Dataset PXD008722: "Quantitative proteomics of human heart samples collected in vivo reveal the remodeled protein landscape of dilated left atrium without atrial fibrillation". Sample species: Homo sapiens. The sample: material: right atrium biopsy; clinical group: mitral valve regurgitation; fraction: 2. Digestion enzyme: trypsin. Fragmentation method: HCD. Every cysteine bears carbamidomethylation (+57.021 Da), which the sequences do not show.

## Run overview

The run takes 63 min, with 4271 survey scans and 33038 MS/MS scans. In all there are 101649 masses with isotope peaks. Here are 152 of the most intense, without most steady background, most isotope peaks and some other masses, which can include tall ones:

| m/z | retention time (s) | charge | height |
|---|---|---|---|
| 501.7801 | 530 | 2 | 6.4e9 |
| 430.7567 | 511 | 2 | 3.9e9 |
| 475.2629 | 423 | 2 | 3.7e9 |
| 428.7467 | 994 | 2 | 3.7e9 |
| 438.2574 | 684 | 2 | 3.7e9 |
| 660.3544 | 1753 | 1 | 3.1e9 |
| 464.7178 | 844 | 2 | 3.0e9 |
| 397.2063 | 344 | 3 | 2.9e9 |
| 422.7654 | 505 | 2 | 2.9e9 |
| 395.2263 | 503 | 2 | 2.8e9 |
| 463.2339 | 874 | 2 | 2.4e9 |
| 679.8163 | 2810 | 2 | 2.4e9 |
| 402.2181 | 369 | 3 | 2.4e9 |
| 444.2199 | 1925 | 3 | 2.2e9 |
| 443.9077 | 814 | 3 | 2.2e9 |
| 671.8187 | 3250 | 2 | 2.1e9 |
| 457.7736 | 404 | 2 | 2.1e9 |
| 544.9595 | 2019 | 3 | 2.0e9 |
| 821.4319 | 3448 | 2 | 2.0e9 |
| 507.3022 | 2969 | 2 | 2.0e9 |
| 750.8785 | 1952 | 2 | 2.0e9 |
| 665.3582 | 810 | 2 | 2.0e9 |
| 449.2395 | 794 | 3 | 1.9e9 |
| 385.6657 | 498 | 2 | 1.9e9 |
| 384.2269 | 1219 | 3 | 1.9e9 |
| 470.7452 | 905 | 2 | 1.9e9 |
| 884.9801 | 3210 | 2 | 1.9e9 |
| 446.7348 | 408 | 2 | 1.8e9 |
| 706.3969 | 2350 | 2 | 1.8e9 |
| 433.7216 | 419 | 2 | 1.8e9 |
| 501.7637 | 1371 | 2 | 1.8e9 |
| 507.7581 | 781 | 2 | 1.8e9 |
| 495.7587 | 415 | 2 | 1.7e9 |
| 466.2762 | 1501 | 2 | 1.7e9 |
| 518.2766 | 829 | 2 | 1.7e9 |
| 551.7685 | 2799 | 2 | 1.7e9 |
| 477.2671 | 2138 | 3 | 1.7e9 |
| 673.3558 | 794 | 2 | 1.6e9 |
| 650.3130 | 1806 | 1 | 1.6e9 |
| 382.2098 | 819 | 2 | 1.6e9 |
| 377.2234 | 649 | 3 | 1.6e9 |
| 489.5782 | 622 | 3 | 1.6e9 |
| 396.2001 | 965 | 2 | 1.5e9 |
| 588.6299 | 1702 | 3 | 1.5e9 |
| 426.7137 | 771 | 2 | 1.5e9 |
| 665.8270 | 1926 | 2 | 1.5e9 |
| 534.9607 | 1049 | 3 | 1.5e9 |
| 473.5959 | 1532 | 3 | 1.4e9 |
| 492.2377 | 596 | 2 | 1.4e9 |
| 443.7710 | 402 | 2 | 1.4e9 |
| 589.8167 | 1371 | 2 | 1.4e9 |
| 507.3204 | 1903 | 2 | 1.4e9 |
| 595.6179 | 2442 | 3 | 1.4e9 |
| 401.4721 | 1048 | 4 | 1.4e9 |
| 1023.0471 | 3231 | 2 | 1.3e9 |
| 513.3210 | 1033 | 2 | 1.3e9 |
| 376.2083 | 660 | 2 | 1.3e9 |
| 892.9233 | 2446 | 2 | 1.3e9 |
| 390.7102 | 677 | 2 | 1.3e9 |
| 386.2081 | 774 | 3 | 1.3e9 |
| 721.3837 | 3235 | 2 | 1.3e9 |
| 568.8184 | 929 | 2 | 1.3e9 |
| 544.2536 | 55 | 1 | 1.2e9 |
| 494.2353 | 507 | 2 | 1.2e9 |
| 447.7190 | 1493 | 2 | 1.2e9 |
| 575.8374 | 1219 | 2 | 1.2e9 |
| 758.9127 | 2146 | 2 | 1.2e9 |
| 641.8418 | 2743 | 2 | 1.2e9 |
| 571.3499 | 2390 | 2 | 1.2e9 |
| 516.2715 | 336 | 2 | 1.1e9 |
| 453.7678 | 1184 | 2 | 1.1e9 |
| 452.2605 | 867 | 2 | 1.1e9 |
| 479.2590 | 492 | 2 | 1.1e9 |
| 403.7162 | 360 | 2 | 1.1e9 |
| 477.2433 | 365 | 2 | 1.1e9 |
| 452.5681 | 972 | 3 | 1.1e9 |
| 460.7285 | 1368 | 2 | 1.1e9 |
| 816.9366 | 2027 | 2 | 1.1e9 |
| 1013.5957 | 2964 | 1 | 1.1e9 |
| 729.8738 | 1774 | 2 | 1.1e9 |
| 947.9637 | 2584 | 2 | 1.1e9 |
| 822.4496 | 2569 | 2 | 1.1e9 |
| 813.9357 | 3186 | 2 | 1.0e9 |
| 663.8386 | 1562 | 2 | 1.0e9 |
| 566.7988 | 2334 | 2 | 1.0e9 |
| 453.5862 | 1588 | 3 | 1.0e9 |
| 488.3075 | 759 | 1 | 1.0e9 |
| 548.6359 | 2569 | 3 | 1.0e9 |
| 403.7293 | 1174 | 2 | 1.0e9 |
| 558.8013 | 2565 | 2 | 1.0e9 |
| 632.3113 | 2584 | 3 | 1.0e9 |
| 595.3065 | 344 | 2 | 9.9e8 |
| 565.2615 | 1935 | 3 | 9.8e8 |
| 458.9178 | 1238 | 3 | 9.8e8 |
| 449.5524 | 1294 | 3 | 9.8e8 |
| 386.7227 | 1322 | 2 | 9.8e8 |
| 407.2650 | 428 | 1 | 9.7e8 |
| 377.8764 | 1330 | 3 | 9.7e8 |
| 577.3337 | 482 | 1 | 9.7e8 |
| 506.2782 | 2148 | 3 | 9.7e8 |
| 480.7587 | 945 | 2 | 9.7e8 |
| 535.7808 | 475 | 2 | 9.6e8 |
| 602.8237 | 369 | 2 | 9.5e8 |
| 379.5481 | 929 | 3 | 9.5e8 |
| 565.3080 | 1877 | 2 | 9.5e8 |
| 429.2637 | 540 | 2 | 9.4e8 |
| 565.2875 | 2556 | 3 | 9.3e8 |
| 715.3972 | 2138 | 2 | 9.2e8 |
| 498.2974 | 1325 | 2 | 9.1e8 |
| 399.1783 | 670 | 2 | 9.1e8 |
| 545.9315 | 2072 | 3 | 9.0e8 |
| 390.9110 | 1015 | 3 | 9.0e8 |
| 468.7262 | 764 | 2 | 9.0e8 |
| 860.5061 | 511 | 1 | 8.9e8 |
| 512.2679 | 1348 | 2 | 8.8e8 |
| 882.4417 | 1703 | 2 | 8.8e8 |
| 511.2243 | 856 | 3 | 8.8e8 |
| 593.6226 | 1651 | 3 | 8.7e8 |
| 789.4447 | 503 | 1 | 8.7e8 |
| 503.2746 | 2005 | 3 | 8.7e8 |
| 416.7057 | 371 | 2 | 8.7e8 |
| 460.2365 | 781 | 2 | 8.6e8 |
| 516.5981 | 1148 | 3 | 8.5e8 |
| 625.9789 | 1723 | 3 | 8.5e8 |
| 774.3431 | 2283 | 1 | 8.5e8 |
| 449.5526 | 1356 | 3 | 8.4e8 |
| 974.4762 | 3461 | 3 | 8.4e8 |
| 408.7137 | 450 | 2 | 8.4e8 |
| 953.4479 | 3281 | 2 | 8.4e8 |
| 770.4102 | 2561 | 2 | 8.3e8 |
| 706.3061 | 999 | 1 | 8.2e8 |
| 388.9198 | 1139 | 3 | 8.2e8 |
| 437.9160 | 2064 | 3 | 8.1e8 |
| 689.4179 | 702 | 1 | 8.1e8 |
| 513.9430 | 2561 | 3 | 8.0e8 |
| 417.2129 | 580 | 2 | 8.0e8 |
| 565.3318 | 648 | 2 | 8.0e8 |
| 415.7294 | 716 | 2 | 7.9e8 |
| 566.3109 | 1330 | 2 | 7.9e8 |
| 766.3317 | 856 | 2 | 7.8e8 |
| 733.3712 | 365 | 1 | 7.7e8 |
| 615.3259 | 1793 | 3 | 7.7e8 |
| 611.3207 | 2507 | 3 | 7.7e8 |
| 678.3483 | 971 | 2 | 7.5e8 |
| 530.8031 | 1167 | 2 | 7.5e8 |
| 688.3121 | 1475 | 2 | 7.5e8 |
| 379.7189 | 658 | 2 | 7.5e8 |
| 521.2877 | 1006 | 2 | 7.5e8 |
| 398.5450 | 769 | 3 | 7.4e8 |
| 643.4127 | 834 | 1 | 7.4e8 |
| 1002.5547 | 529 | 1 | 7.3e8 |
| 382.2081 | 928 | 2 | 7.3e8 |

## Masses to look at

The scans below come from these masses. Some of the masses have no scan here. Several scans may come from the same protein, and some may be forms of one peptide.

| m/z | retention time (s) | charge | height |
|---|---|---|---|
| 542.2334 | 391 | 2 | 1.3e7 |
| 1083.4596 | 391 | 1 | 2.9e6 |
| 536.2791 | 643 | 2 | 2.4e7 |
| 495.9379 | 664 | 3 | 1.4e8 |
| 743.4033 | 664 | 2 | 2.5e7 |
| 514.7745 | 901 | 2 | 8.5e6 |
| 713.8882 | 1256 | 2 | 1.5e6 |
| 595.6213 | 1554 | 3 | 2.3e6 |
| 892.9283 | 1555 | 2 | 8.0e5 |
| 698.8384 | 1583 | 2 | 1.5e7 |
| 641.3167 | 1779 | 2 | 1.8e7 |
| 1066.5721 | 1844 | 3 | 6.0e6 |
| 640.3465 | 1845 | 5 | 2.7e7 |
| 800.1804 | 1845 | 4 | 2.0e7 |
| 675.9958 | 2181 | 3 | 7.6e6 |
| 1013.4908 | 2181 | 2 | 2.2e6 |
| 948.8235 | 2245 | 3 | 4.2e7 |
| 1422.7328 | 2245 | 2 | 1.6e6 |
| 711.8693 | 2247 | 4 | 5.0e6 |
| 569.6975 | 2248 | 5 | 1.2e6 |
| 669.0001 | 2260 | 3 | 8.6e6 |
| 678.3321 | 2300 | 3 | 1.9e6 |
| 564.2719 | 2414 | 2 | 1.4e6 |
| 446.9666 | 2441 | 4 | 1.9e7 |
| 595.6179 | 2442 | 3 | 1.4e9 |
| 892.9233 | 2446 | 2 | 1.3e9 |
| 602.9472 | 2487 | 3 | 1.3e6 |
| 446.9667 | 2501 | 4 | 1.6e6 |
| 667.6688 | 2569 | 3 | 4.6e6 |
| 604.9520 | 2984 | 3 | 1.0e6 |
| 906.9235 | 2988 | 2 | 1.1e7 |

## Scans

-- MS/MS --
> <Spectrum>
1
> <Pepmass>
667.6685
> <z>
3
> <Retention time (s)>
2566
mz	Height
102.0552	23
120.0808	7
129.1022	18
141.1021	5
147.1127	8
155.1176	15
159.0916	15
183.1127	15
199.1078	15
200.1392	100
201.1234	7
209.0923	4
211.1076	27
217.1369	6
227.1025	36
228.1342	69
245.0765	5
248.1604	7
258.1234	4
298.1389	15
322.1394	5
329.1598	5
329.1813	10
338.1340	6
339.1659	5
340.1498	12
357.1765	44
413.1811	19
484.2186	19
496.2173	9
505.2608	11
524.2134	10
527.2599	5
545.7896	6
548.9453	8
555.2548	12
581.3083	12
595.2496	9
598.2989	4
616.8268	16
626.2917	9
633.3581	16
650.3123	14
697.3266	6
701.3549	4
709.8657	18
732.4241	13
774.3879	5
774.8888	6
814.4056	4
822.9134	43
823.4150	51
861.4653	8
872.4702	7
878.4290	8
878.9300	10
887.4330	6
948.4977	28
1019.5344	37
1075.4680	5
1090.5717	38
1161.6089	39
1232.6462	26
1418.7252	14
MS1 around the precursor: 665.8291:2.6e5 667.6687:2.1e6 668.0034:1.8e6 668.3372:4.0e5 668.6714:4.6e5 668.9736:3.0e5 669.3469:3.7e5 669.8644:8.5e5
Candidate peptides:
  NLEPEWAAAASEVKEQTK, 99%
Source protein: Protein disulfide-isomerase A6 (PDIA6, Q15084)
Peaks accounted for:
mz,ion
102.06,immonium E
129.10,y1-H2O
147.11,y1
159.09,immonium W
199.11,int(EP-CO)
200.14,a2
209.09,int(EP-H2O)
211.11,b2-NH3
227.10,int(EP)
228.13,b2
248.16,y2
258.12,int(WA)
329.16,int(WAA)
329.18,a3
339.17,b3-H2O
340.15,b3-NH3
357.18,b3
413.18,int(PEW)
484.22,int(PEWA)
505.26,y4
545.79,y10²⁺
548.95,y15³⁺
555.25,int(PEWAA)
581.31,y11²⁺
616.83,y12²⁺
626.29,int(PEWAAA)
633.36,y5
701.35,y13-NH3²⁺
709.87,y13²⁺
732.42,y6
774.39,y14²⁺
774.89,y14²⁺ 13C
814.41,y15-NH3²⁺
822.91,y15²⁺
823.42,y15²⁺ 13C
861.47,y7
878.43,y16-H2O²⁺
878.93,y16-NH3²⁺
887.43,y16²⁺
948.50,y8
1019.53,y9
1090.57,y10
1161.61,y11
1232.65,y12
1418.73,y13

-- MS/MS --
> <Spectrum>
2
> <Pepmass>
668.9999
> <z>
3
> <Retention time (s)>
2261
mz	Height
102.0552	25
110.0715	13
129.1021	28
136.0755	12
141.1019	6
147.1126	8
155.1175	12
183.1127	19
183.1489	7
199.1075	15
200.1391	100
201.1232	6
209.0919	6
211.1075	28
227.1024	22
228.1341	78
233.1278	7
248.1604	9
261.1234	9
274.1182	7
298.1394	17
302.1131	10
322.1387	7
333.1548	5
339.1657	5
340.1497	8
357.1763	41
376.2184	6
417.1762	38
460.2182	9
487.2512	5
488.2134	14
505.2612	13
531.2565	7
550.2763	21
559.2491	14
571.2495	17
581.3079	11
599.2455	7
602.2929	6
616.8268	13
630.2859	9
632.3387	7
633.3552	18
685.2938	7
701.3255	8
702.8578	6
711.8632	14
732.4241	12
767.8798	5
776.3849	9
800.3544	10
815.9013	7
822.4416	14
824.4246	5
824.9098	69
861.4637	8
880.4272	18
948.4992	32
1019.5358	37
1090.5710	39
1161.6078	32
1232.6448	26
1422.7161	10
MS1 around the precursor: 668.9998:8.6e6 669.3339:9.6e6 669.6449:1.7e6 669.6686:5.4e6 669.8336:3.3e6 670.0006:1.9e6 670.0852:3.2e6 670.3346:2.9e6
Relative to scan 1, the neutral mass is about 3.99 Da heavier. Recurring here: scan 1's y7, y8, y9, y10, y11, y11²⁺, y12 and y12²⁺. Moved by the same mass, divided by the ion's charge: scan 1's y13 to 1422.72, y13²⁺ to 711.86, y14²⁺ to 776.38, y15²⁺ to 824.91, y15³⁺ to 550.28.
Candidate peptides:
  NLEPEW(+3.99)AAAASEVKEQTK, 90%
Source protein: Protein disulfide-isomerase A6 (PDIA6, Q15084)
Peaks accounted for:
mz,ion
102.06,immonium E
129.10,y1-H2O
147.11,y1
199.11,int(EP-CO)
200.14,a2
209.09,int(EP-H2O)
211.11,b2-NH3
227.10,int(EP)
228.13,b2
248.16,y2
333.15,int(W(+3.99)AA)
339.17,b3-H2O
340.15,b3-NH3
357.18,b3
376.22,y3
417.18,int(PEW(+3.99))
487.25,y4-H2O
488.21,int(PEW(+3.99)A)
505.26,y4
550.28,y15³⁺
559.25,int(PEW(+3.99)AA)
581.31,y11²⁺
616.83,y12²⁺
630.29,int(PEW(+3.99)AAA)
633.36,y5
702.86,y13-H2O²⁺
711.86,y13²⁺
732.42,y6
776.38,y14²⁺
815.90,y15-H2O²⁺
824.91,y15²⁺
861.46,y7
880.43,y16-H2O²⁺
948.50,y8
1019.54,y9
1090.57,y10
1161.61,y11
1232.64,y12
1422.72,y13

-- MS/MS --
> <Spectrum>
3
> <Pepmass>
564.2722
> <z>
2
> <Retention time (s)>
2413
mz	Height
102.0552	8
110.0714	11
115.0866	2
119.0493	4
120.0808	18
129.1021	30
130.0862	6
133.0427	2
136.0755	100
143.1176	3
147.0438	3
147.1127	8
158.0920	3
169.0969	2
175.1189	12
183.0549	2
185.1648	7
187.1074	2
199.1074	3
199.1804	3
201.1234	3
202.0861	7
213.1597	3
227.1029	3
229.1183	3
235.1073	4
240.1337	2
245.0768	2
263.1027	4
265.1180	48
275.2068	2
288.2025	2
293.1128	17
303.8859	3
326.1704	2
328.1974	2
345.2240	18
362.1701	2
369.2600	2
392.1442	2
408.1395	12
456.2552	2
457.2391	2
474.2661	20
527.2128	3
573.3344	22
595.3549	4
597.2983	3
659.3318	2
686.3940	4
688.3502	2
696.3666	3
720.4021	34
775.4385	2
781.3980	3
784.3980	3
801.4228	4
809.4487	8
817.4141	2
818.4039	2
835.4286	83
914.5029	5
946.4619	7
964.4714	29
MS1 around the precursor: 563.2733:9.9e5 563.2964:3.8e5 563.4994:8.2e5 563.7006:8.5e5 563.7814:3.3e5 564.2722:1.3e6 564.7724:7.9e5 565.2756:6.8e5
Candidate peptides:
  YEDFVEGLR, 99%
Source protein: Myosin light chain 4 (MYL4, P12829) (or a close relative)
Peaks accounted for:
mz,ion
102.06,immonium E
120.08,immonium F
136.08,immonium Y
158.09,y1-NH3
175.12,y1
201.12,int(VE-CO)
229.12,int(VE)
235.11,int(DF-CO)
245.08,int(ED)
263.10,int(DF)
265.12,a2
288.20,y2
293.11,b2
328.20,y3-NH3
345.22,y3
362.17,int(DFV)
392.14,int(EDF)
408.14,b3
456.26,y4-H2O
457.24,y4-NH3
474.27,y4
573.33,y5
720.40,y6
817.41,y7-H2O
818.40,y7-NH3
835.43,y7
946.46,y8-H2O
964.47,y8

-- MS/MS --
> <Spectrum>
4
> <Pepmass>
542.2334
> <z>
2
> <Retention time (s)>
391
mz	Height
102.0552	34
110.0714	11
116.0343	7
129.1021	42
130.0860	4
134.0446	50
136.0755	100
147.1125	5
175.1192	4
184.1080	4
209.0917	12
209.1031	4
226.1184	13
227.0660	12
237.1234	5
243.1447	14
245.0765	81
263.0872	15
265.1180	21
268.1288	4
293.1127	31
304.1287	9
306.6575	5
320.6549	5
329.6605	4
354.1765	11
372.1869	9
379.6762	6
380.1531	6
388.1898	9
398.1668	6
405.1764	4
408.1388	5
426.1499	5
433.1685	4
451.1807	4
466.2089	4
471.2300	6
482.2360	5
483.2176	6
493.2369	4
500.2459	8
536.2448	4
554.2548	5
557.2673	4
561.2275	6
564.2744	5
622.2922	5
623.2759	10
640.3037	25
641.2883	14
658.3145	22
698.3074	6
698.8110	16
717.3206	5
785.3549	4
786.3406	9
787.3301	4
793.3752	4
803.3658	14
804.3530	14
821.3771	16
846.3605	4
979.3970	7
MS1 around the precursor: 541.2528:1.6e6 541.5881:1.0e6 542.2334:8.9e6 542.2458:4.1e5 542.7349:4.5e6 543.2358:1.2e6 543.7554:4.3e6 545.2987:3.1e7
Candidate peptides:
  NKEQGTYED, 99%
Source protein: Myosin light chain 4 (MYL4, P12829)
Peaks accounted for:
mz,ion
102.06,immonium E
116.03,y1-H2O
134.04,y1
136.08,immonium Y
226.12,b2-NH3
237.12,int(TY-CO)
243.14,b2
245.08,y2-H2O
263.09,y2
265.12,int(TY)
293.11,int(YE)
320.65,b6-H2O²⁺
329.66,b6²⁺
354.18,b3-H2O
372.19,b3
408.14,y3-H2O
426.15,y3
451.18,int(GTYE)
482.24,b4-H2O
483.22,b4-NH3
500.25,b4
557.27,b5
640.30,b6-H2O
641.29,b6-NH3
658.31,b6
803.37,b7-H2O
804.35,b7-NH3
821.38,b7

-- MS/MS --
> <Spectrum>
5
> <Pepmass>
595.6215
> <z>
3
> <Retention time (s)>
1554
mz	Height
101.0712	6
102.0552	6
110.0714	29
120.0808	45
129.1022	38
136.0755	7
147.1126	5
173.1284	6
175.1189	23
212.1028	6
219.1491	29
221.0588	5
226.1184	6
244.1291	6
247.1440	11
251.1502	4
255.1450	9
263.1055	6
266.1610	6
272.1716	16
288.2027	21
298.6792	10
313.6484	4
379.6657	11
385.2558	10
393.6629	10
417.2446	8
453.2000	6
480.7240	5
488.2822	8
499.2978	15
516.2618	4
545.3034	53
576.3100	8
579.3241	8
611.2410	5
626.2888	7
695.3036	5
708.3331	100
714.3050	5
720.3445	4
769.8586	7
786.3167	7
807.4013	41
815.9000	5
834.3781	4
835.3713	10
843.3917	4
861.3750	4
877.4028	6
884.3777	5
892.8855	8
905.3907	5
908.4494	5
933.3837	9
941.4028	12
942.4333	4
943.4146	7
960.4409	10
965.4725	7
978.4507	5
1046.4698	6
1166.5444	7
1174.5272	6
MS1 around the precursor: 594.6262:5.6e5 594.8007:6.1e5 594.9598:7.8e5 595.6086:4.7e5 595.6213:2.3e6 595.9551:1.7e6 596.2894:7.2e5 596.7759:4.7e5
Candidate peptides:
  VFDKESNGTVM(+31.99)GAELR, 90%
Source protein: Myosin light chain 4 (MYL4, P12829)
Peaks accounted for:
mz,ion
102.06,immonium E
120.08,immonium F
175.12,y1
219.15,a2
221.06,int(M(+31.99)G)
244.13,int(DK)
247.14,b2
263.11,int(VM(+31.99))
288.20,y2
417.24,y3
480.72,b9-H2O²⁺
488.28,y4
545.30,y5
708.33,y6
769.86,y14²⁺
807.40,y7
843.39,y15²⁺
877.40,b8
908.45,y8
960.44,b9-H2O
965.47,y9
978.45,b9
1166.54,y11

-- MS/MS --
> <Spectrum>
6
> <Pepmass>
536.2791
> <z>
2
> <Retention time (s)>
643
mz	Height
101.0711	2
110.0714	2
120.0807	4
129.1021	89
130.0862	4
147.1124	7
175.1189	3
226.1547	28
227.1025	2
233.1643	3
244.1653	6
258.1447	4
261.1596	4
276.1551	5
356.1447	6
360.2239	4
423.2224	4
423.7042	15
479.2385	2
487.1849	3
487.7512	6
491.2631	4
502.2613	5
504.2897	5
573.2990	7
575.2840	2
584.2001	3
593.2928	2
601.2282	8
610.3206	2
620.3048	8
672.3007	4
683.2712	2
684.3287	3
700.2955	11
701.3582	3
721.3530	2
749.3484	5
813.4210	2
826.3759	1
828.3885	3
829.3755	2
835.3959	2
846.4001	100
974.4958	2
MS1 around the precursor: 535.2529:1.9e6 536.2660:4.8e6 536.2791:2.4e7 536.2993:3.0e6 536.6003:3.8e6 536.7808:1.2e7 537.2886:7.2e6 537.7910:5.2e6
Candidate peptides:
  PKPEEMNVK, 99%
Source protein: Myosin light chain 4 (MYL4, P12829)
Peaks accounted for:
mz,ion
129.10,y1-H2O
130.09,y1-NH3
147.11,y1
226.15,b2
227.10,int(PE)
356.14,int(PEE)
360.22,y3
423.70,y7²⁺
479.24,y8-NH3²⁺
487.18,int(PEEM)
487.75,y8²⁺
491.26,y4
601.23,int(PEEMN)
620.30,y5
700.30,int(PEEMNV)
749.35,y6
826.38,b7
828.39,y7-H2O
829.38,y7-NH3
846.40,y7
974.50,y8

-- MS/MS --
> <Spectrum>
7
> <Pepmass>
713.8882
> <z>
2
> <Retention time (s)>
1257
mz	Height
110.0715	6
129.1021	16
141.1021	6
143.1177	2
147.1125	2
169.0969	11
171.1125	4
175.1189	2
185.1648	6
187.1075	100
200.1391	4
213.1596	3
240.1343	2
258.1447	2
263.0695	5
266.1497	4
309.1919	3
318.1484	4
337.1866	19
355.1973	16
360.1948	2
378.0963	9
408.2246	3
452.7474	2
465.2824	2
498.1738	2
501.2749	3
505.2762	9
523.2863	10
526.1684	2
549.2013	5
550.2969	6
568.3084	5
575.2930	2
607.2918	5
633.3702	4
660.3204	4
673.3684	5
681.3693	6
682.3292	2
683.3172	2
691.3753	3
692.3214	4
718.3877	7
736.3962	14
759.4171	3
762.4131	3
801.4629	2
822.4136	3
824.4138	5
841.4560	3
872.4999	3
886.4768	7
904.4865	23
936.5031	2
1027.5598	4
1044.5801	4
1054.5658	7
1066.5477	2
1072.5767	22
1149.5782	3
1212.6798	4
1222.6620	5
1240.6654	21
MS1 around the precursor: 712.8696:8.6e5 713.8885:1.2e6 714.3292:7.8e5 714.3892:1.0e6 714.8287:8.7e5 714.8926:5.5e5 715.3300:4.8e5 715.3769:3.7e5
Candidate peptides:
  EAAKPAPAPAPAPAPA, 99%
Source protein: Myosin light chain 4 (MYL4, P12829)
Peaks accounted for:
mz,ion
169.10,y2-H2O
187.11,y2
200.14,int(AK)
240.13,y3-H2O
258.14,y3
266.15,int(PAP)
337.19,y4-H2O
355.20,y4
408.22,b9-H2O²⁺
452.75,b10²⁺
501.27,b11²⁺
505.28,int(PAPAPA)
523.29,y6
550.30,b6-H2O
568.31,b6
691.38,y8
718.39,b8-H2O
736.40,b8
762.41,y9
886.48,b10-H2O
904.49,b10
1027.56,y12
1044.58,a12
1054.57,b12-H2O
1072.58,b12
1212.68,a14
1222.66,b14-H2O
1240.67,b14

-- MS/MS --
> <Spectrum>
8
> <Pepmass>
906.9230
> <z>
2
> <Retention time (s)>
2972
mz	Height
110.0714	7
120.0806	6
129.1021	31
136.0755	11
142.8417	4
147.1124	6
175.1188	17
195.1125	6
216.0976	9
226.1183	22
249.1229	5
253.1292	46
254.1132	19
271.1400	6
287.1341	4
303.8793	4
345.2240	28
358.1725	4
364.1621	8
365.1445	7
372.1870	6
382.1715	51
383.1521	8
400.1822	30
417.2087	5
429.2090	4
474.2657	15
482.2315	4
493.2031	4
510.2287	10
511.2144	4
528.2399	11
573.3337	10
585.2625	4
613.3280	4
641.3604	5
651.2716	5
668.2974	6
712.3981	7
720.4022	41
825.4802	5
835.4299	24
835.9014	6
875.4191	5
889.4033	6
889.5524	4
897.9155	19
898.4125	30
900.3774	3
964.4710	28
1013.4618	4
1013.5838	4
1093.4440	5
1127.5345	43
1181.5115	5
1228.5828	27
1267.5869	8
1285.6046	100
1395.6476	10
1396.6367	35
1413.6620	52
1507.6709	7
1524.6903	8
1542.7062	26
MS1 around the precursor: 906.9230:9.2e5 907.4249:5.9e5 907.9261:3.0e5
Relative to scan 3, the neutral mass is about 685.30 Da heavier. Recurring here: that scan's y1, y3, y4, y5, y6, y7 and y8. Moved by the same mass: that scan's b3 to 1093.44 (b9 here).
Candidate peptides:
  (+27.99)-NKEQGTYEDFVEGLR, 90%
Source protein: Myosin light chain 4 (MYL4, P12829)
Peaks accounted for:
mz,ion
120.08,immonium F
136.08,immonium Y
175.12,y1
253.13,b2-H2O
254.11,b2-NH3
271.14,b2
287.13,int(QGT)
345.22,y3
372.19,a3
382.17,b3-H2O
383.15,b3-NH3
400.18,b3
474.27,y4
510.23,b4-H2O
511.21,b4-NH3
528.24,b4
573.33,y5
585.26,b5
668.30,b6-H2O
720.40,y6
835.43,y7
835.90,y14²⁺
897.92,prec-H2O²⁺
898.41,prec-NH3²⁺
964.47,y8
1093.44,b9
1127.53,y9
1228.58,y10
1267.59,y11-H2O
1285.60,y11
1395.65,y12-H2O
1396.64,y12-NH3
1413.66,y12
1524.69,y13-H2O
1542.71,y13

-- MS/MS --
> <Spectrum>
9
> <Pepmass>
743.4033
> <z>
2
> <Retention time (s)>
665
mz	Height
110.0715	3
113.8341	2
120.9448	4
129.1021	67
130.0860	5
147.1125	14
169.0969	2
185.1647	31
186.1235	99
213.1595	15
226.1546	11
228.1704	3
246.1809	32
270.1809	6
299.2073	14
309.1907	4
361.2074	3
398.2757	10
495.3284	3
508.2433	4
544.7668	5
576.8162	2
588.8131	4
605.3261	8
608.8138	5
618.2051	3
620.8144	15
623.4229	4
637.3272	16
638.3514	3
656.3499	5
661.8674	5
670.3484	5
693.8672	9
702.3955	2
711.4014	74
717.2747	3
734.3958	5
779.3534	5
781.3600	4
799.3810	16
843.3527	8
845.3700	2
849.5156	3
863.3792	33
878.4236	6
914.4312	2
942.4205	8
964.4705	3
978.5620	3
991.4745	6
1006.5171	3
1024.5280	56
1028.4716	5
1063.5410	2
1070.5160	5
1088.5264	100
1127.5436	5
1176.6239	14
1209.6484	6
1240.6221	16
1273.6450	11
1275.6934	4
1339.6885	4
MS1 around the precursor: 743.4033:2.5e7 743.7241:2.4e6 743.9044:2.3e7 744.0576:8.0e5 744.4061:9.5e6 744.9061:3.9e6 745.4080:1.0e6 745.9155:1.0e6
Candidate peptides:
  VLGKPKPEEM(+15.99)N(+0.98)VK, 99%
Source protein: Myosin light chain 4 (MYL4, P12829)
Peaks accounted for:
mz,ion
129.10,y1-H2O
130.09,y1-NH3
147.11,y1
185.16,a2
186.12,int(GK)
213.16,b2
226.15,int(KP)
228.17,y2-H2O
246.18,y2
270.18,b3
299.21,int(LGK)
361.21,y3
398.28,b4
495.33,b5
508.24,y4
544.77,y9²⁺
576.82,y10-CH4SO²⁺
605.33,y11-CH4SO²⁺
608.81,y10²⁺
618.21,int(PEEM(+15.99)N(+0.98))
620.81,b11²⁺
623.42,b6
637.33,y11²⁺
661.87,y12-CH4SO²⁺
670.35,b12²⁺
693.87,y12²⁺
711.40,prec-CH4SO²⁺
717.27,int(PEEM(+15.99)N(+0.98)V)
734.40,prec-H2O²⁺
799.38,y7-CH4SO
845.37,y7-H2O
849.52,b8
863.38,y7
978.56,b9
991.47,y8
1024.53,y9-CH4SO
1070.52,y9-H2O
1088.53,y9
1176.62,b11-CH4SO
1209.65,y11-CH4SO
1240.62,b11
1273.65,y11
1275.69,b12-CH4SO
1339.69,b12

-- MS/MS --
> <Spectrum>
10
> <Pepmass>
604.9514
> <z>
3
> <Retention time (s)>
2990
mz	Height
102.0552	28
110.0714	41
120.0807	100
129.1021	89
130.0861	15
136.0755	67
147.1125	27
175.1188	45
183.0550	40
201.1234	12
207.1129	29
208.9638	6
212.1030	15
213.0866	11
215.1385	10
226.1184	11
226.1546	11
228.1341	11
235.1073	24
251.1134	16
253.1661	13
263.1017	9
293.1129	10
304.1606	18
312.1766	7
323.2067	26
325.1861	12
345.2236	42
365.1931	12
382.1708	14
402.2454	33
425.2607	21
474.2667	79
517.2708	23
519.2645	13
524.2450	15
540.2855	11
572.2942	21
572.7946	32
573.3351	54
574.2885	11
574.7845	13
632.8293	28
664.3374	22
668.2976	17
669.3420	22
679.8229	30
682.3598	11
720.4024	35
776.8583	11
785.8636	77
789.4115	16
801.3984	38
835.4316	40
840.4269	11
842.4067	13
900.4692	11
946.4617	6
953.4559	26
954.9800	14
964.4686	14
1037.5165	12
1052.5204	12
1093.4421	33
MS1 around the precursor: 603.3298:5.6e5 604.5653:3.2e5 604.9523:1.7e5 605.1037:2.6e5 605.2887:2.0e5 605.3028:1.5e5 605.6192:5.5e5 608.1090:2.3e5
Candidate peptides:
  (+27.99)-NKEQGTYEDFVEGLR, 40%
Source protein: Myosin light chain 4 (MYL4, P12829), if the peptide is right
Peaks accounted for:
mz,ion
102.06,immonium E
120.08,immonium F
136.08,b2²⁺
175.12,y1
345.22,y3
382.17,b3-H2O
474.27,y4
573.34,y5
668.30,b6-H2O
720.40,y6
835.43,y7
946.46,y8-H2O
964.47,y8
1093.44,b9

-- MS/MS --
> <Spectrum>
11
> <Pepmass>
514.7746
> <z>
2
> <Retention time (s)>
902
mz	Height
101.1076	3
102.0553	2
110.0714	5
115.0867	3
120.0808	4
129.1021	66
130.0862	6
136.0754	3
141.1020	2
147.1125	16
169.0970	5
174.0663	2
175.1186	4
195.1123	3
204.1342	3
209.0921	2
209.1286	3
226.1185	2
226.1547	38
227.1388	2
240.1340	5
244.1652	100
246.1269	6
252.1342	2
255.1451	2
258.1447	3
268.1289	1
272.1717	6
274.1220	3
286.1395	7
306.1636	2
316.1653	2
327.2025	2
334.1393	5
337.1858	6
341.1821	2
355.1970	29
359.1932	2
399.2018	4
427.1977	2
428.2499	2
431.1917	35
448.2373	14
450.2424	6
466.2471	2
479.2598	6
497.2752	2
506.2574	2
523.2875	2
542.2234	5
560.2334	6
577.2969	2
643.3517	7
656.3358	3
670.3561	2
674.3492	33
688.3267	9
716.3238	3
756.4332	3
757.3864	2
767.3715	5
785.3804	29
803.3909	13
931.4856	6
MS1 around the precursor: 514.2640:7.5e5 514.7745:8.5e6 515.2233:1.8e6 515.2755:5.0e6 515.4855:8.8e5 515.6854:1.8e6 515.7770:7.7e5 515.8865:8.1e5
Candidate peptides:
  PKEPAFDPK, 99%
Source protein: Myosin light chain 4 (MYL4, P12829)
Peaks accounted for:
mz,ion
101.11,immonium K
102.06,immonium E
120.08,immonium F
129.10,y1-H2O
130.09,y1-NH3
141.10,int(PA-CO)
147.11,y1
169.10,int(PA)
209.13,b2-NH3
226.15,b2
227.14,y2-NH3
240.13,int(KE-H2O)
244.17,y2
258.14,int(KE)
316.17,int(PAF)
327.20,a3
334.14,int(AFD)
337.19,b3-H2O
341.18,y3-H2O
355.20,b3
359.19,y3
431.19,int(PAFD)
466.25,y8²⁺
506.26,y4
523.29,b5
577.30,y5
656.34,y6-H2O
670.36,b6
674.35,y6
757.39,a7
767.37,b7-H2O
785.38,b7
803.39,y7
931.49,y8

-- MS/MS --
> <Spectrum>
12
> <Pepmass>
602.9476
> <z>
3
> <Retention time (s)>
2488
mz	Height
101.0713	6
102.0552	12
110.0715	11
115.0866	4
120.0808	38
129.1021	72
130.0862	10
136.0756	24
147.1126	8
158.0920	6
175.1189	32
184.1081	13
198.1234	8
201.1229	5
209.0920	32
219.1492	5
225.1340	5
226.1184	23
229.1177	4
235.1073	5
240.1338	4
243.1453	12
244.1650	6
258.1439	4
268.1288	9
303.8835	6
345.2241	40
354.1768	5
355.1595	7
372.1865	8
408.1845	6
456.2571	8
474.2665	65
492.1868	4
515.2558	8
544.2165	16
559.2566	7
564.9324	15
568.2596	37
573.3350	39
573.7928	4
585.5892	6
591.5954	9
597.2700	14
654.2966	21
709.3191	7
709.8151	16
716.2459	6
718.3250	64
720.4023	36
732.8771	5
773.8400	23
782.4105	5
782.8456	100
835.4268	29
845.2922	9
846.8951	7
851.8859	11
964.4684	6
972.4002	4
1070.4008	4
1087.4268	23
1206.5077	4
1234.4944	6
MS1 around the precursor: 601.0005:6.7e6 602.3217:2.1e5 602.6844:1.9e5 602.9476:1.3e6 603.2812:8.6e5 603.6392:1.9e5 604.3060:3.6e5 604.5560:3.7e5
Compared with scan 8, the neutral mass is about 6.01 Da lighter. Shared peaks include that scan's y1, y3, y4, y5, y6 and y7. Moved by the same mass: that scan's b9 to 1087.43.
Candidate peptides:
  NKEQGTYEDFVEGLR and a sodium ion in place of a proton (+21.982 Da), position not fixed by the fragments, 90%
Source protein: Myosin light chain 4 (MYL4, P12829)
Peaks accounted for:
mz,ion
101.07,immonium Q
102.06,immonium E
120.08,immonium F
136.08,immonium Y
158.09,y1-NH3
175.12,y1
201.12,int(VE-CO)
225.13,b2-H2O
226.12,b2-NH3
229.12,int(VE)
240.13,int(KE-H2O)
243.15,b2
258.14,int(KE)
345.22,y3
354.18,b3-H2O
355.16,b3-NH3
372.19,b3
456.26,y4-H2O
474.27,y4
544.22,b9²⁺
564.93,y14³⁺
573.34,y5
597.27,prec-NH3³⁺
654.30,y11²⁺
709.32,y12-H2O²⁺
709.82,y12-NH3²⁺
718.33,y12²⁺
720.40,y6
773.84,y13-H2O²⁺
782.85,y13²⁺
835.43,y7
846.90,y14²⁺
972.40,b8
1070.40,b9-NH3
1087.43,b9
1206.51,a10
1234.49,b10

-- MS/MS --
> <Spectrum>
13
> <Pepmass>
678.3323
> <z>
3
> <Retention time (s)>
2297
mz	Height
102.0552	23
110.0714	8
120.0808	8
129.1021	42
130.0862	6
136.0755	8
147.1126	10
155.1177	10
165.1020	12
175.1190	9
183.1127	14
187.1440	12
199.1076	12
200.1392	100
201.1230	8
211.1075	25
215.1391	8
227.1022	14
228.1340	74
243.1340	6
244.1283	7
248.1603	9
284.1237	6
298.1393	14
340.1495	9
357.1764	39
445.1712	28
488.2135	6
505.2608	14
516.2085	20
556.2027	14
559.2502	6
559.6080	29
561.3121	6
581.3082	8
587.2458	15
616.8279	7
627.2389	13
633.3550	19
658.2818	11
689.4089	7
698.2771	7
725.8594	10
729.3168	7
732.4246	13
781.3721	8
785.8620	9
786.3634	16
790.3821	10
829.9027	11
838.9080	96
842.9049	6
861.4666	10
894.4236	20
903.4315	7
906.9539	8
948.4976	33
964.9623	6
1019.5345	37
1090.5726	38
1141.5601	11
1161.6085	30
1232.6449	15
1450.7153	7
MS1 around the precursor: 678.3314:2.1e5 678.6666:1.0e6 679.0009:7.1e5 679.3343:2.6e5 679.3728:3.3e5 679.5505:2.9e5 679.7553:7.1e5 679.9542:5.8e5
Against scan 1, the neutral mass is about 31.99 Da heavier. The peaks in common include that scan's y7, y8, y9, y10, y11, y11²⁺, y12 and y12²⁺. Shifted by that mass, divided by the ion's charge: that scan's y13 to 1450.72, y13²⁺ to 725.86, y14²⁺ to 790.38, y15²⁺ to 838.91, y15³⁺ to 559.61.
Candidate peptides:
  NLEPEW(+31.99)AAAASEVKEQTK, 90%
Source protein: Protein disulfide-isomerase A6 (PDIA6, Q15084)
Peaks accounted for:
mz,ion
102.06,immonium E
129.10,y1-H2O
130.09,y1-NH3
147.11,y1
199.11,int(EP-CO)
200.14,a2
211.11,b2-NH3
215.14,int(LE-CO)
227.10,int(EP)
228.13,b2
243.13,int(LE)
244.13,y4-H2O²⁺
248.16,y2
340.15,b3-NH3
357.18,b3
445.17,int(PEW(+31.99))
505.26,y4
516.21,int(PEW(+31.99)A)
559.61,y15³⁺
581.31,y11²⁺
587.25,int(PEW(+31.99)AA)
616.83,y12²⁺
633.36,y5
658.28,int(PEW(+31.99)AAA)
725.86,y13²⁺
732.42,y6
781.37,y14-H2O²⁺
790.38,y14²⁺
829.90,y15-H2O²⁺
838.91,y15²⁺
861.47,y7
894.42,y16-H2O²⁺
903.43,y16²⁺
948.50,y8
1019.53,y9
1090.57,y10
1161.61,y11
1232.64,y12
1450.72,y13

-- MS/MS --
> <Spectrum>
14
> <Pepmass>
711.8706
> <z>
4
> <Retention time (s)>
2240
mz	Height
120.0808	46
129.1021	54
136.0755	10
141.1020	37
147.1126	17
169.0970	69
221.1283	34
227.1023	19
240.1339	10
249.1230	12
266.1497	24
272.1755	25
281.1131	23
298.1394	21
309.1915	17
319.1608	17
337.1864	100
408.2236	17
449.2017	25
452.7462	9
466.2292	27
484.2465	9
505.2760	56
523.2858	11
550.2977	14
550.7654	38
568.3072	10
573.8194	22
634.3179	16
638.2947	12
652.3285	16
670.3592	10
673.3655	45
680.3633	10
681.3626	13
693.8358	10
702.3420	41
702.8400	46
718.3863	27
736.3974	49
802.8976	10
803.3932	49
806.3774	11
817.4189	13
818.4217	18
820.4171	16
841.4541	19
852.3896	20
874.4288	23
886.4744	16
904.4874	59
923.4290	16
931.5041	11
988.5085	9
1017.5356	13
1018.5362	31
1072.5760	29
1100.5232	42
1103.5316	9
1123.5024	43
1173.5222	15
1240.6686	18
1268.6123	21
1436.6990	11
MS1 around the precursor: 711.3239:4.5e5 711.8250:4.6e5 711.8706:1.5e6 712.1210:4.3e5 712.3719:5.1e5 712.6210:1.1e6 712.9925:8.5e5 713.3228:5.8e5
Against scan 7, the neutral mass is about 1417.69 Da heavier. The peaks in common include scan 7's b6, b8, b10, b10²⁺, b12 and b14.
Candidate peptides:
  EAAKPAPAPAPAPAPAPAPAPEAPKEPAFD, 90%
Source protein: Myosin light chain 4 (MYL4, P12829)
Peaks accounted for:
mz,ion
120.08,immonium F
240.13,b5-H2O²⁺
266.15,int(PAP)
281.11,y2
298.14,int(APE)
337.19,int(PAPA)
408.22,b9-H2O²⁺
449.20,y4
452.75,b10²⁺
466.23,int(PAPEA)
505.28,int(PAPAPA)
523.29,int(PEAPK)
550.30,b6-H2O
550.77,y10²⁺
568.31,b6
652.33,int(PEAPKE)
670.36,int(PKEPAF)
718.39,b8-H2O
736.40,b8
802.90,y16²⁺
803.39,y7
874.43,y8
886.47,b10-H2O
904.49,b10
1072.58,b12
1100.52,y10
1240.67,b14
1268.61,y12
1436.70,y14

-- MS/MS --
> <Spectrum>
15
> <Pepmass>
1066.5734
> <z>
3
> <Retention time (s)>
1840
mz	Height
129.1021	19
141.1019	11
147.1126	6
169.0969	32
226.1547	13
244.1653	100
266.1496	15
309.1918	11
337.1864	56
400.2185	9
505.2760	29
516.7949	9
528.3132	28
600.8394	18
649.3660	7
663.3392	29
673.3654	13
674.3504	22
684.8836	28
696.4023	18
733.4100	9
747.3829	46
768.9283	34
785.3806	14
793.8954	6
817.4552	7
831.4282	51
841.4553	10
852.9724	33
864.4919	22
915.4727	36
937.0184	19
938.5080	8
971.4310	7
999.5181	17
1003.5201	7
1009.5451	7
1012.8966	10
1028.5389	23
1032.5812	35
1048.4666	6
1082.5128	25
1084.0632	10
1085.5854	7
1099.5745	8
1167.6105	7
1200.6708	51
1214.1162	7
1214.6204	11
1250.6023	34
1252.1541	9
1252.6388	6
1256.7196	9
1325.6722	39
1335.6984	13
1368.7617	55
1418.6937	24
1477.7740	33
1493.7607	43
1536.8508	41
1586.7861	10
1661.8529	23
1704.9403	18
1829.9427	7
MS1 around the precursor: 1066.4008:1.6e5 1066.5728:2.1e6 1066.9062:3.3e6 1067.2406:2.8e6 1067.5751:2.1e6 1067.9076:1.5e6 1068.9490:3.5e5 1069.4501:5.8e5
Compared with scan 11, this peptide measures about 2169.16 Da heavier. Shared peaks include scan 11's y1, y2 and y6.
Candidate peptides:
  KEAAKPAPAPAPAPAPAPAPAPEAPKEPAFDPK, 99%
Source protein: Myosin light chain 4 (MYL4, P12829)
Peaks accounted for:
mz,ion
129.10,y1-H2O
141.10,int(PA-CO)
147.11,y1
169.10,int(PA)
226.15,y2-H2O
244.17,y2
266.15,int(PAP)
337.19,int(PAPA)
400.22,b4
505.28,int(PAPAPA)
516.79,b11²⁺
528.31,b5
600.84,b13²⁺
649.37,b14²⁺
663.34,y12²⁺
674.35,y6
684.88,b15²⁺
696.40,b7
733.41,b16²⁺
747.38,y14²⁺
768.93,b17²⁺
785.38,y7-H2O
817.46,b18²⁺
831.43,y16²⁺
852.97,b19²⁺
864.49,b9
915.47,y18²⁺
937.02,b21²⁺
999.52,y20²⁺
1028.54,y9
1032.58,b11
1085.59,b24²⁺
1099.57,y10
1167.61,y24²⁺
1200.67,b13
1325.67,y12
1335.70,y28²⁺
1368.76,b15
1477.77,b31²⁺
1493.76,y14
1536.85,b17
1661.85,y16
1704.94,b19
1829.94,y18

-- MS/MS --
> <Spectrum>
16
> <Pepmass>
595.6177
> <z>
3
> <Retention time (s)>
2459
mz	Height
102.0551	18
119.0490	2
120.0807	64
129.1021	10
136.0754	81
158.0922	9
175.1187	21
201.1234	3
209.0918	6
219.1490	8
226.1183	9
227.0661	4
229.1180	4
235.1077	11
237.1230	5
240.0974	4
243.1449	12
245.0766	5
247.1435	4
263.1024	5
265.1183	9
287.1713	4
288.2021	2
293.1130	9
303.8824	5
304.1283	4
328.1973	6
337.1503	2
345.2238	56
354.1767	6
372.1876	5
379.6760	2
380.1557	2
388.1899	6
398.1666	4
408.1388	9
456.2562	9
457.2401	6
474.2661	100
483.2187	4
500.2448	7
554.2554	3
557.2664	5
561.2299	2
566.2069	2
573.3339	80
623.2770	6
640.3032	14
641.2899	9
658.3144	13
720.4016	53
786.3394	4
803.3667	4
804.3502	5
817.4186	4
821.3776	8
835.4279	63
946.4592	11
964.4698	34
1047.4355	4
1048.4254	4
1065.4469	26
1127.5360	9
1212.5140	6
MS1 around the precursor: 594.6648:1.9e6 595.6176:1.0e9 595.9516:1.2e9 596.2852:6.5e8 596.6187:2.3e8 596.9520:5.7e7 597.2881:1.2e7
Relative to scan 12, this peptide measures about 21.99 Da lighter. Shared peaks include scan 12's b2, b3, y1, y3, y4, y5, y6 and y7. Moved by the same mass: scan 12's b9 to 1065.45, b10 to 1212.51.
Candidate peptides:
  NKEQGTYEDFVEGLR, 99%
Source protein: Myosin light chain 4 (MYL4, P12829)
Peaks accounted for:
mz,ion
102.06,immonium E
120.08,immonium F
136.08,immonium Y
158.09,y1-NH3
175.12,y1
201.12,int(VE-CO)
219.15,int(FV-CO)
226.12,b2-NH3
227.07,int(ED-H2O)
229.12,int(VE)
235.11,int(DF-CO)
237.12,int(TY-CO)
243.14,b2
245.08,int(ED)
247.14,int(FV)
263.10,int(DF)
265.12,int(TY)
287.17,y5²⁺
288.20,y2
293.11,int(YE)
328.20,y3-NH3
345.22,y3
354.18,b3-H2O
372.19,b3
408.14,int(YED)
456.26,y4-H2O
457.24,y4-NH3
474.27,y4
483.22,b4-NH3
500.24,b4
557.27,b5
573.33,y5
640.30,b6-H2O
641.29,b6-NH3
658.31,b6
720.40,y6
803.37,b7-H2O
804.35,b7-NH3
817.42,y7-H2O
821.38,b7
835.43,y7
946.46,y8-H2O
964.47,y8
1047.44,b9-H2O
1048.43,b9-NH3
1065.45,b9
1127.54,y9
1212.51,b10

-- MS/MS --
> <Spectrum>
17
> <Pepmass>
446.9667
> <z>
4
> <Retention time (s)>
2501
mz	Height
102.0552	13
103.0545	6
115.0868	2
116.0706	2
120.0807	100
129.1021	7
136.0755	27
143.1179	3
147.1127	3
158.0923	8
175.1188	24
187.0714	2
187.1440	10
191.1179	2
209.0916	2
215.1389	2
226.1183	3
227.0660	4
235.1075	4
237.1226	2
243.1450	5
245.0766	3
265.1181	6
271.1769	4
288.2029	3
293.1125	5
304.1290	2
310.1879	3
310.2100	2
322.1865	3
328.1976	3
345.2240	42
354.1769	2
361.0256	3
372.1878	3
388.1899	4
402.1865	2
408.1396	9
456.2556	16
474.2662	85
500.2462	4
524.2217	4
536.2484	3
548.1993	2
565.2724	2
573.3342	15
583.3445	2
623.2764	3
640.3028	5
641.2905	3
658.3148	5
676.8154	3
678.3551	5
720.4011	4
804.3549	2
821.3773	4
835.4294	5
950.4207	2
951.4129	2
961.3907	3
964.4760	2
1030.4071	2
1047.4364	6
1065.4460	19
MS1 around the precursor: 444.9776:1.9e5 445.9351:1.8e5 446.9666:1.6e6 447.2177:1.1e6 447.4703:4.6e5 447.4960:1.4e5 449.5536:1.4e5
The same neutral mass as scan 16, at another charge. Shared peaks include that scan's y1, y2, y3, y4, y5, y6, y7 and y8.
Candidate peptides:
  NKEQGTYEDFVEGLR, 98%
Source protein: Myosin light chain 4 (MYL4, P12829)
Peaks accounted for:
mz,ion
102.06,immonium E
120.08,immonium F
136.08,immonium Y
158.09,y1-NH3
175.12,y1
187.07,int(EG)
226.12,b2-NH3
227.07,int(ED-H2O)
237.12,int(TY-CO)
243.15,b2
245.08,int(ED)
265.12,int(TY)
271.18,y2-NH3
288.20,y2
293.11,int(YE)
328.20,y3-NH3
345.22,y3
354.18,b3-H2O
372.19,b3
402.19,b7-H2O²⁺
408.14,int(YED)
456.26,y4-H2O
474.27,y4
500.25,b4
524.22,b9-H2O²⁺
573.33,y5
640.30,b6-H2O
641.29,b6-NH3
658.31,b6
720.40,y6
804.35,b7-NH3
821.38,b7
835.43,y7
950.42,b8
964.48,y8
1047.44,b9-H2O
1065.45,b9

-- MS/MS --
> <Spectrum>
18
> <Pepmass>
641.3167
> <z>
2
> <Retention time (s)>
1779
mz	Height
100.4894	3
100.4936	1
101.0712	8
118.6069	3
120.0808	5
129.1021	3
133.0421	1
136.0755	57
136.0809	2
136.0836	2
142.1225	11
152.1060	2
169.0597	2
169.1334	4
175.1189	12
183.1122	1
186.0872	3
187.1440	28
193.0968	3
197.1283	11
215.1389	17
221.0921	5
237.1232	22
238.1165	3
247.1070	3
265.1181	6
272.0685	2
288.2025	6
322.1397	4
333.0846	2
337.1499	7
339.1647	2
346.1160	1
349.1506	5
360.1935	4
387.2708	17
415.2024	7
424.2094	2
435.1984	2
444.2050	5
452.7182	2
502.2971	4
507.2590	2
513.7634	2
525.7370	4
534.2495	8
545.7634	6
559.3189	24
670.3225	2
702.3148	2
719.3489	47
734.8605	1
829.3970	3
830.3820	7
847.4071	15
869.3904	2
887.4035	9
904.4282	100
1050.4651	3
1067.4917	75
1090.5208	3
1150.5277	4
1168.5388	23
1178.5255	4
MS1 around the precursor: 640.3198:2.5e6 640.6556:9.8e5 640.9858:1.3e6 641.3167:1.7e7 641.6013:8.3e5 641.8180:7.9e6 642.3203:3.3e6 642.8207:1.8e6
Candidate peptides:
  ITYGQCGDVLR, 99%
Source protein: Myosin light chain 4 (MYL4, P12829) (or a close relative)
Peaks accounted for:
mz,ion
101.07,immonium Q
133.04,immonium C(cam)
136.08,immonium Y
175.12,y1
186.09,int(GQ)
187.14,a2
193.10,int(YG-CO)
197.13,b2-H2O
215.14,b2
221.09,int(YG)
237.12,int(TY-CO)
247.11,int(TY-H2O)
265.12,int(TY)
288.20,y2
322.14,int(TYG)
333.08,int(CGD)
346.12,int(GQC)
349.15,int(YGQ)
360.19,b3-H2O
387.27,y3
415.20,y7-H2O²⁺
424.21,y7²⁺
444.21,y8-NH3²⁺
452.72,y8²⁺
502.30,y4
525.74,y9-NH3²⁺
534.25,y9²⁺
559.32,y5
719.35,y6
829.40,y7-H2O
830.38,y7-NH3
847.41,y7
887.40,y8-NH3
904.43,y8
1050.47,y9-NH3
1067.49,y9
1150.53,y10-H2O
1168.54,y10

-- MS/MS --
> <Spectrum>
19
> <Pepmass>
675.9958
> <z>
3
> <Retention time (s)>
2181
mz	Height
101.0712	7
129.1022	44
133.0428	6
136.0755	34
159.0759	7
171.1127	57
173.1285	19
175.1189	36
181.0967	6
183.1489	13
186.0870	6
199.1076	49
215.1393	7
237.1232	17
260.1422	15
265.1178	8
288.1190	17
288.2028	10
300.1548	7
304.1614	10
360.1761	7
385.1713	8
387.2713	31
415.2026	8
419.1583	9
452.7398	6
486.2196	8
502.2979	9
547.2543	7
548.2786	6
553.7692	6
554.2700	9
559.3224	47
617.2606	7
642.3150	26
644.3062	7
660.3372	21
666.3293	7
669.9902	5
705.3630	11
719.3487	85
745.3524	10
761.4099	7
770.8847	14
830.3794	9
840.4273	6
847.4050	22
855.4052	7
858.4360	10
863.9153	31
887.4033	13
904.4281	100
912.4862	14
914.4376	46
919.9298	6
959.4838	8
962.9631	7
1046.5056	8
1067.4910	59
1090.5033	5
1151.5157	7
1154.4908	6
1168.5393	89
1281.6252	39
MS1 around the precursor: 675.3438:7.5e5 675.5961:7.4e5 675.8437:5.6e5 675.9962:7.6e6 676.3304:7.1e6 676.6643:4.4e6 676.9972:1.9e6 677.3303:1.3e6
Relative to scan 18, this peptide measures about 744.35 Da heavier. Shared peaks include scan 18's y3, y4, y5, y6, y7, y8, y9 and y10. Moved by the same mass: scan 18's b2 to 959.48 (b9 here).
Candidate peptides:
  TPTGEMKITYGQCGDVLR, 99%
Source protein: Myosin light chain 4 (MYL4, P12829)
Peaks accounted for:
mz,ion
101.07,immonium Q
133.04,immonium C(cam)
136.08,immonium Y
159.08,int(TG)
171.11,a2
175.12,y1
181.10,b2-H2O
186.09,int(GQ)
199.11,b2
215.14,int(IT)
237.12,int(TY-CO)
260.14,int(MK)
265.12,int(TY)
288.12,int(TGE)
288.20,y2
300.15,b3
360.18,y6²⁺
385.17,int(PTGE)
387.27,y3
415.20,y7-H2O²⁺
419.16,int(TGEM)
486.22,b5
502.30,y4
559.32,y5
617.26,b6
642.32,y17³⁺
644.31,int(PTGEMK)
669.99,prec-H2O³⁺
705.36,y12²⁺
719.35,y6
745.35,b7
770.88,y13²⁺
830.38,y7-NH3
840.43,b8-H2O
847.41,y7
855.41,y15-NH3²⁺
858.44,b8
863.92,y15²⁺
887.40,y8-NH3
904.43,y8
914.44,y16²⁺
959.48,b9
962.96,y17²⁺
1067.49,y9
1151.52,y10-NH3
1168.54,y10
1281.63,y11

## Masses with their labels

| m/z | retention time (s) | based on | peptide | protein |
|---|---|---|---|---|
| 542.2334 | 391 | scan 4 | NKEQGTYED | MYL4 |
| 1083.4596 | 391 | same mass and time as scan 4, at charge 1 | NKEQGTYED | MYL4 |
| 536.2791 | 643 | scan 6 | PKPEEMNVK | MYL4 |
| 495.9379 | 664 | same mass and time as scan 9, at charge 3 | VLGKPKPEEM(+15.99)N(+0.98)VK | MYL4 |
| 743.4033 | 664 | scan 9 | VLGKPKPEEM(+15.99)N(+0.98)VK | MYL4 |
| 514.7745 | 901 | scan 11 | PKEPAFDPK | MYL4 |
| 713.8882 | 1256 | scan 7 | EAAKPAPAPAPAPAPA | MYL4 |
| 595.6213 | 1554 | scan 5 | VFDKESNGTVM(+31.99)GAELR | MYL4 |
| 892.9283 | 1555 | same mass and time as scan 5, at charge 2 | VFDKESNGTVM(+31.99)GAELR | MYL4 |
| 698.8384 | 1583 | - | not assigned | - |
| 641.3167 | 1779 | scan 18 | ITYGQCGDVLR | MYL4 (or a close relative) |
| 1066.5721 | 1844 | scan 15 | KEAAKPAPAPAPAPAPAPAPAPEAPKEPAFDPK | MYL4 |
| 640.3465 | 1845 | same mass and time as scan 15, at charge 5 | KEAAKPAPAPAPAPAPAPAPAPEAPKEPAFDPK | MYL4 |
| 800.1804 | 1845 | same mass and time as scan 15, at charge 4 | KEAAKPAPAPAPAPAPAPAPAPEAPKEPAFDPK | MYL4 |
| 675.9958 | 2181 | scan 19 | TPTGEMKITYGQCGDVLR | MYL4 |
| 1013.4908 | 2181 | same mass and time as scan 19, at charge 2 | TPTGEMKITYGQCGDVLR | MYL4 |
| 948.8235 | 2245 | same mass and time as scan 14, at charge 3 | EAAKPAPAPAPAPAPAPAPAPEAPKEPAFD | MYL4 |
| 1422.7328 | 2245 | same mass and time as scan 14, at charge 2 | EAAKPAPAPAPAPAPAPAPAPEAPKEPAFD | MYL4 |
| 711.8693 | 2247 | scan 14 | EAAKPAPAPAPAPAPAPAPAPEAPKEPAFD | MYL4 |
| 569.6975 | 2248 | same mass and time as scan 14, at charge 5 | EAAKPAPAPAPAPAPAPAPAPEAPKEPAFD | MYL4 |
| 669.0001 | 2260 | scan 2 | NLEPEW(+3.99)AAAASEVKEQTK | PDIA6 |
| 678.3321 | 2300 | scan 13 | NLEPEW(+31.99)AAAASEVKEQTK | PDIA6 |
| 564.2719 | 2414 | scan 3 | YEDFVEGLR | MYL4 (or a close relative) |
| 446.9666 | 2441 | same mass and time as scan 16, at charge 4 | NKEQGTYEDFVEGLR | MYL4 |
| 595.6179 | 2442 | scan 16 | NKEQGTYEDFVEGLR | MYL4 |
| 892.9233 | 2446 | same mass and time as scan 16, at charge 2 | NKEQGTYEDFVEGLR | MYL4 |
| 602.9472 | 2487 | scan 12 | NKEQGTYEDFVEGLR, carrying a sodium ion in place of a proton (+21.982 Da) at an undetermined site | MYL4 |
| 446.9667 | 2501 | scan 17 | NKEQGTYEDFVEGLR | MYL4 |
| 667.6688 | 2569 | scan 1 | NLEPEWAAAASEVKEQTK | PDIA6 |
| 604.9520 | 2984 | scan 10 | (+27.99)-NKEQGTYEDFVEGLR (only a guess) | MYL4, if the peptide is right |
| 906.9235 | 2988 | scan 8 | (+27.99)-NKEQGTYEDFVEGLR | MYL4 |

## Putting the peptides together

- Scans 3, 4, 5, 6, 7, 8, 9, 11, 12, 14, 15, 16, 17, 18 and 19: 12 peptides of Myosin light chain 4 (MYL4, P12829). These scans cover residues 10-42, 66-83, 97-109 and 126-156 of its 197 residues. 2 of the peptides could also come from a close relative. Scan 10 may belong here too.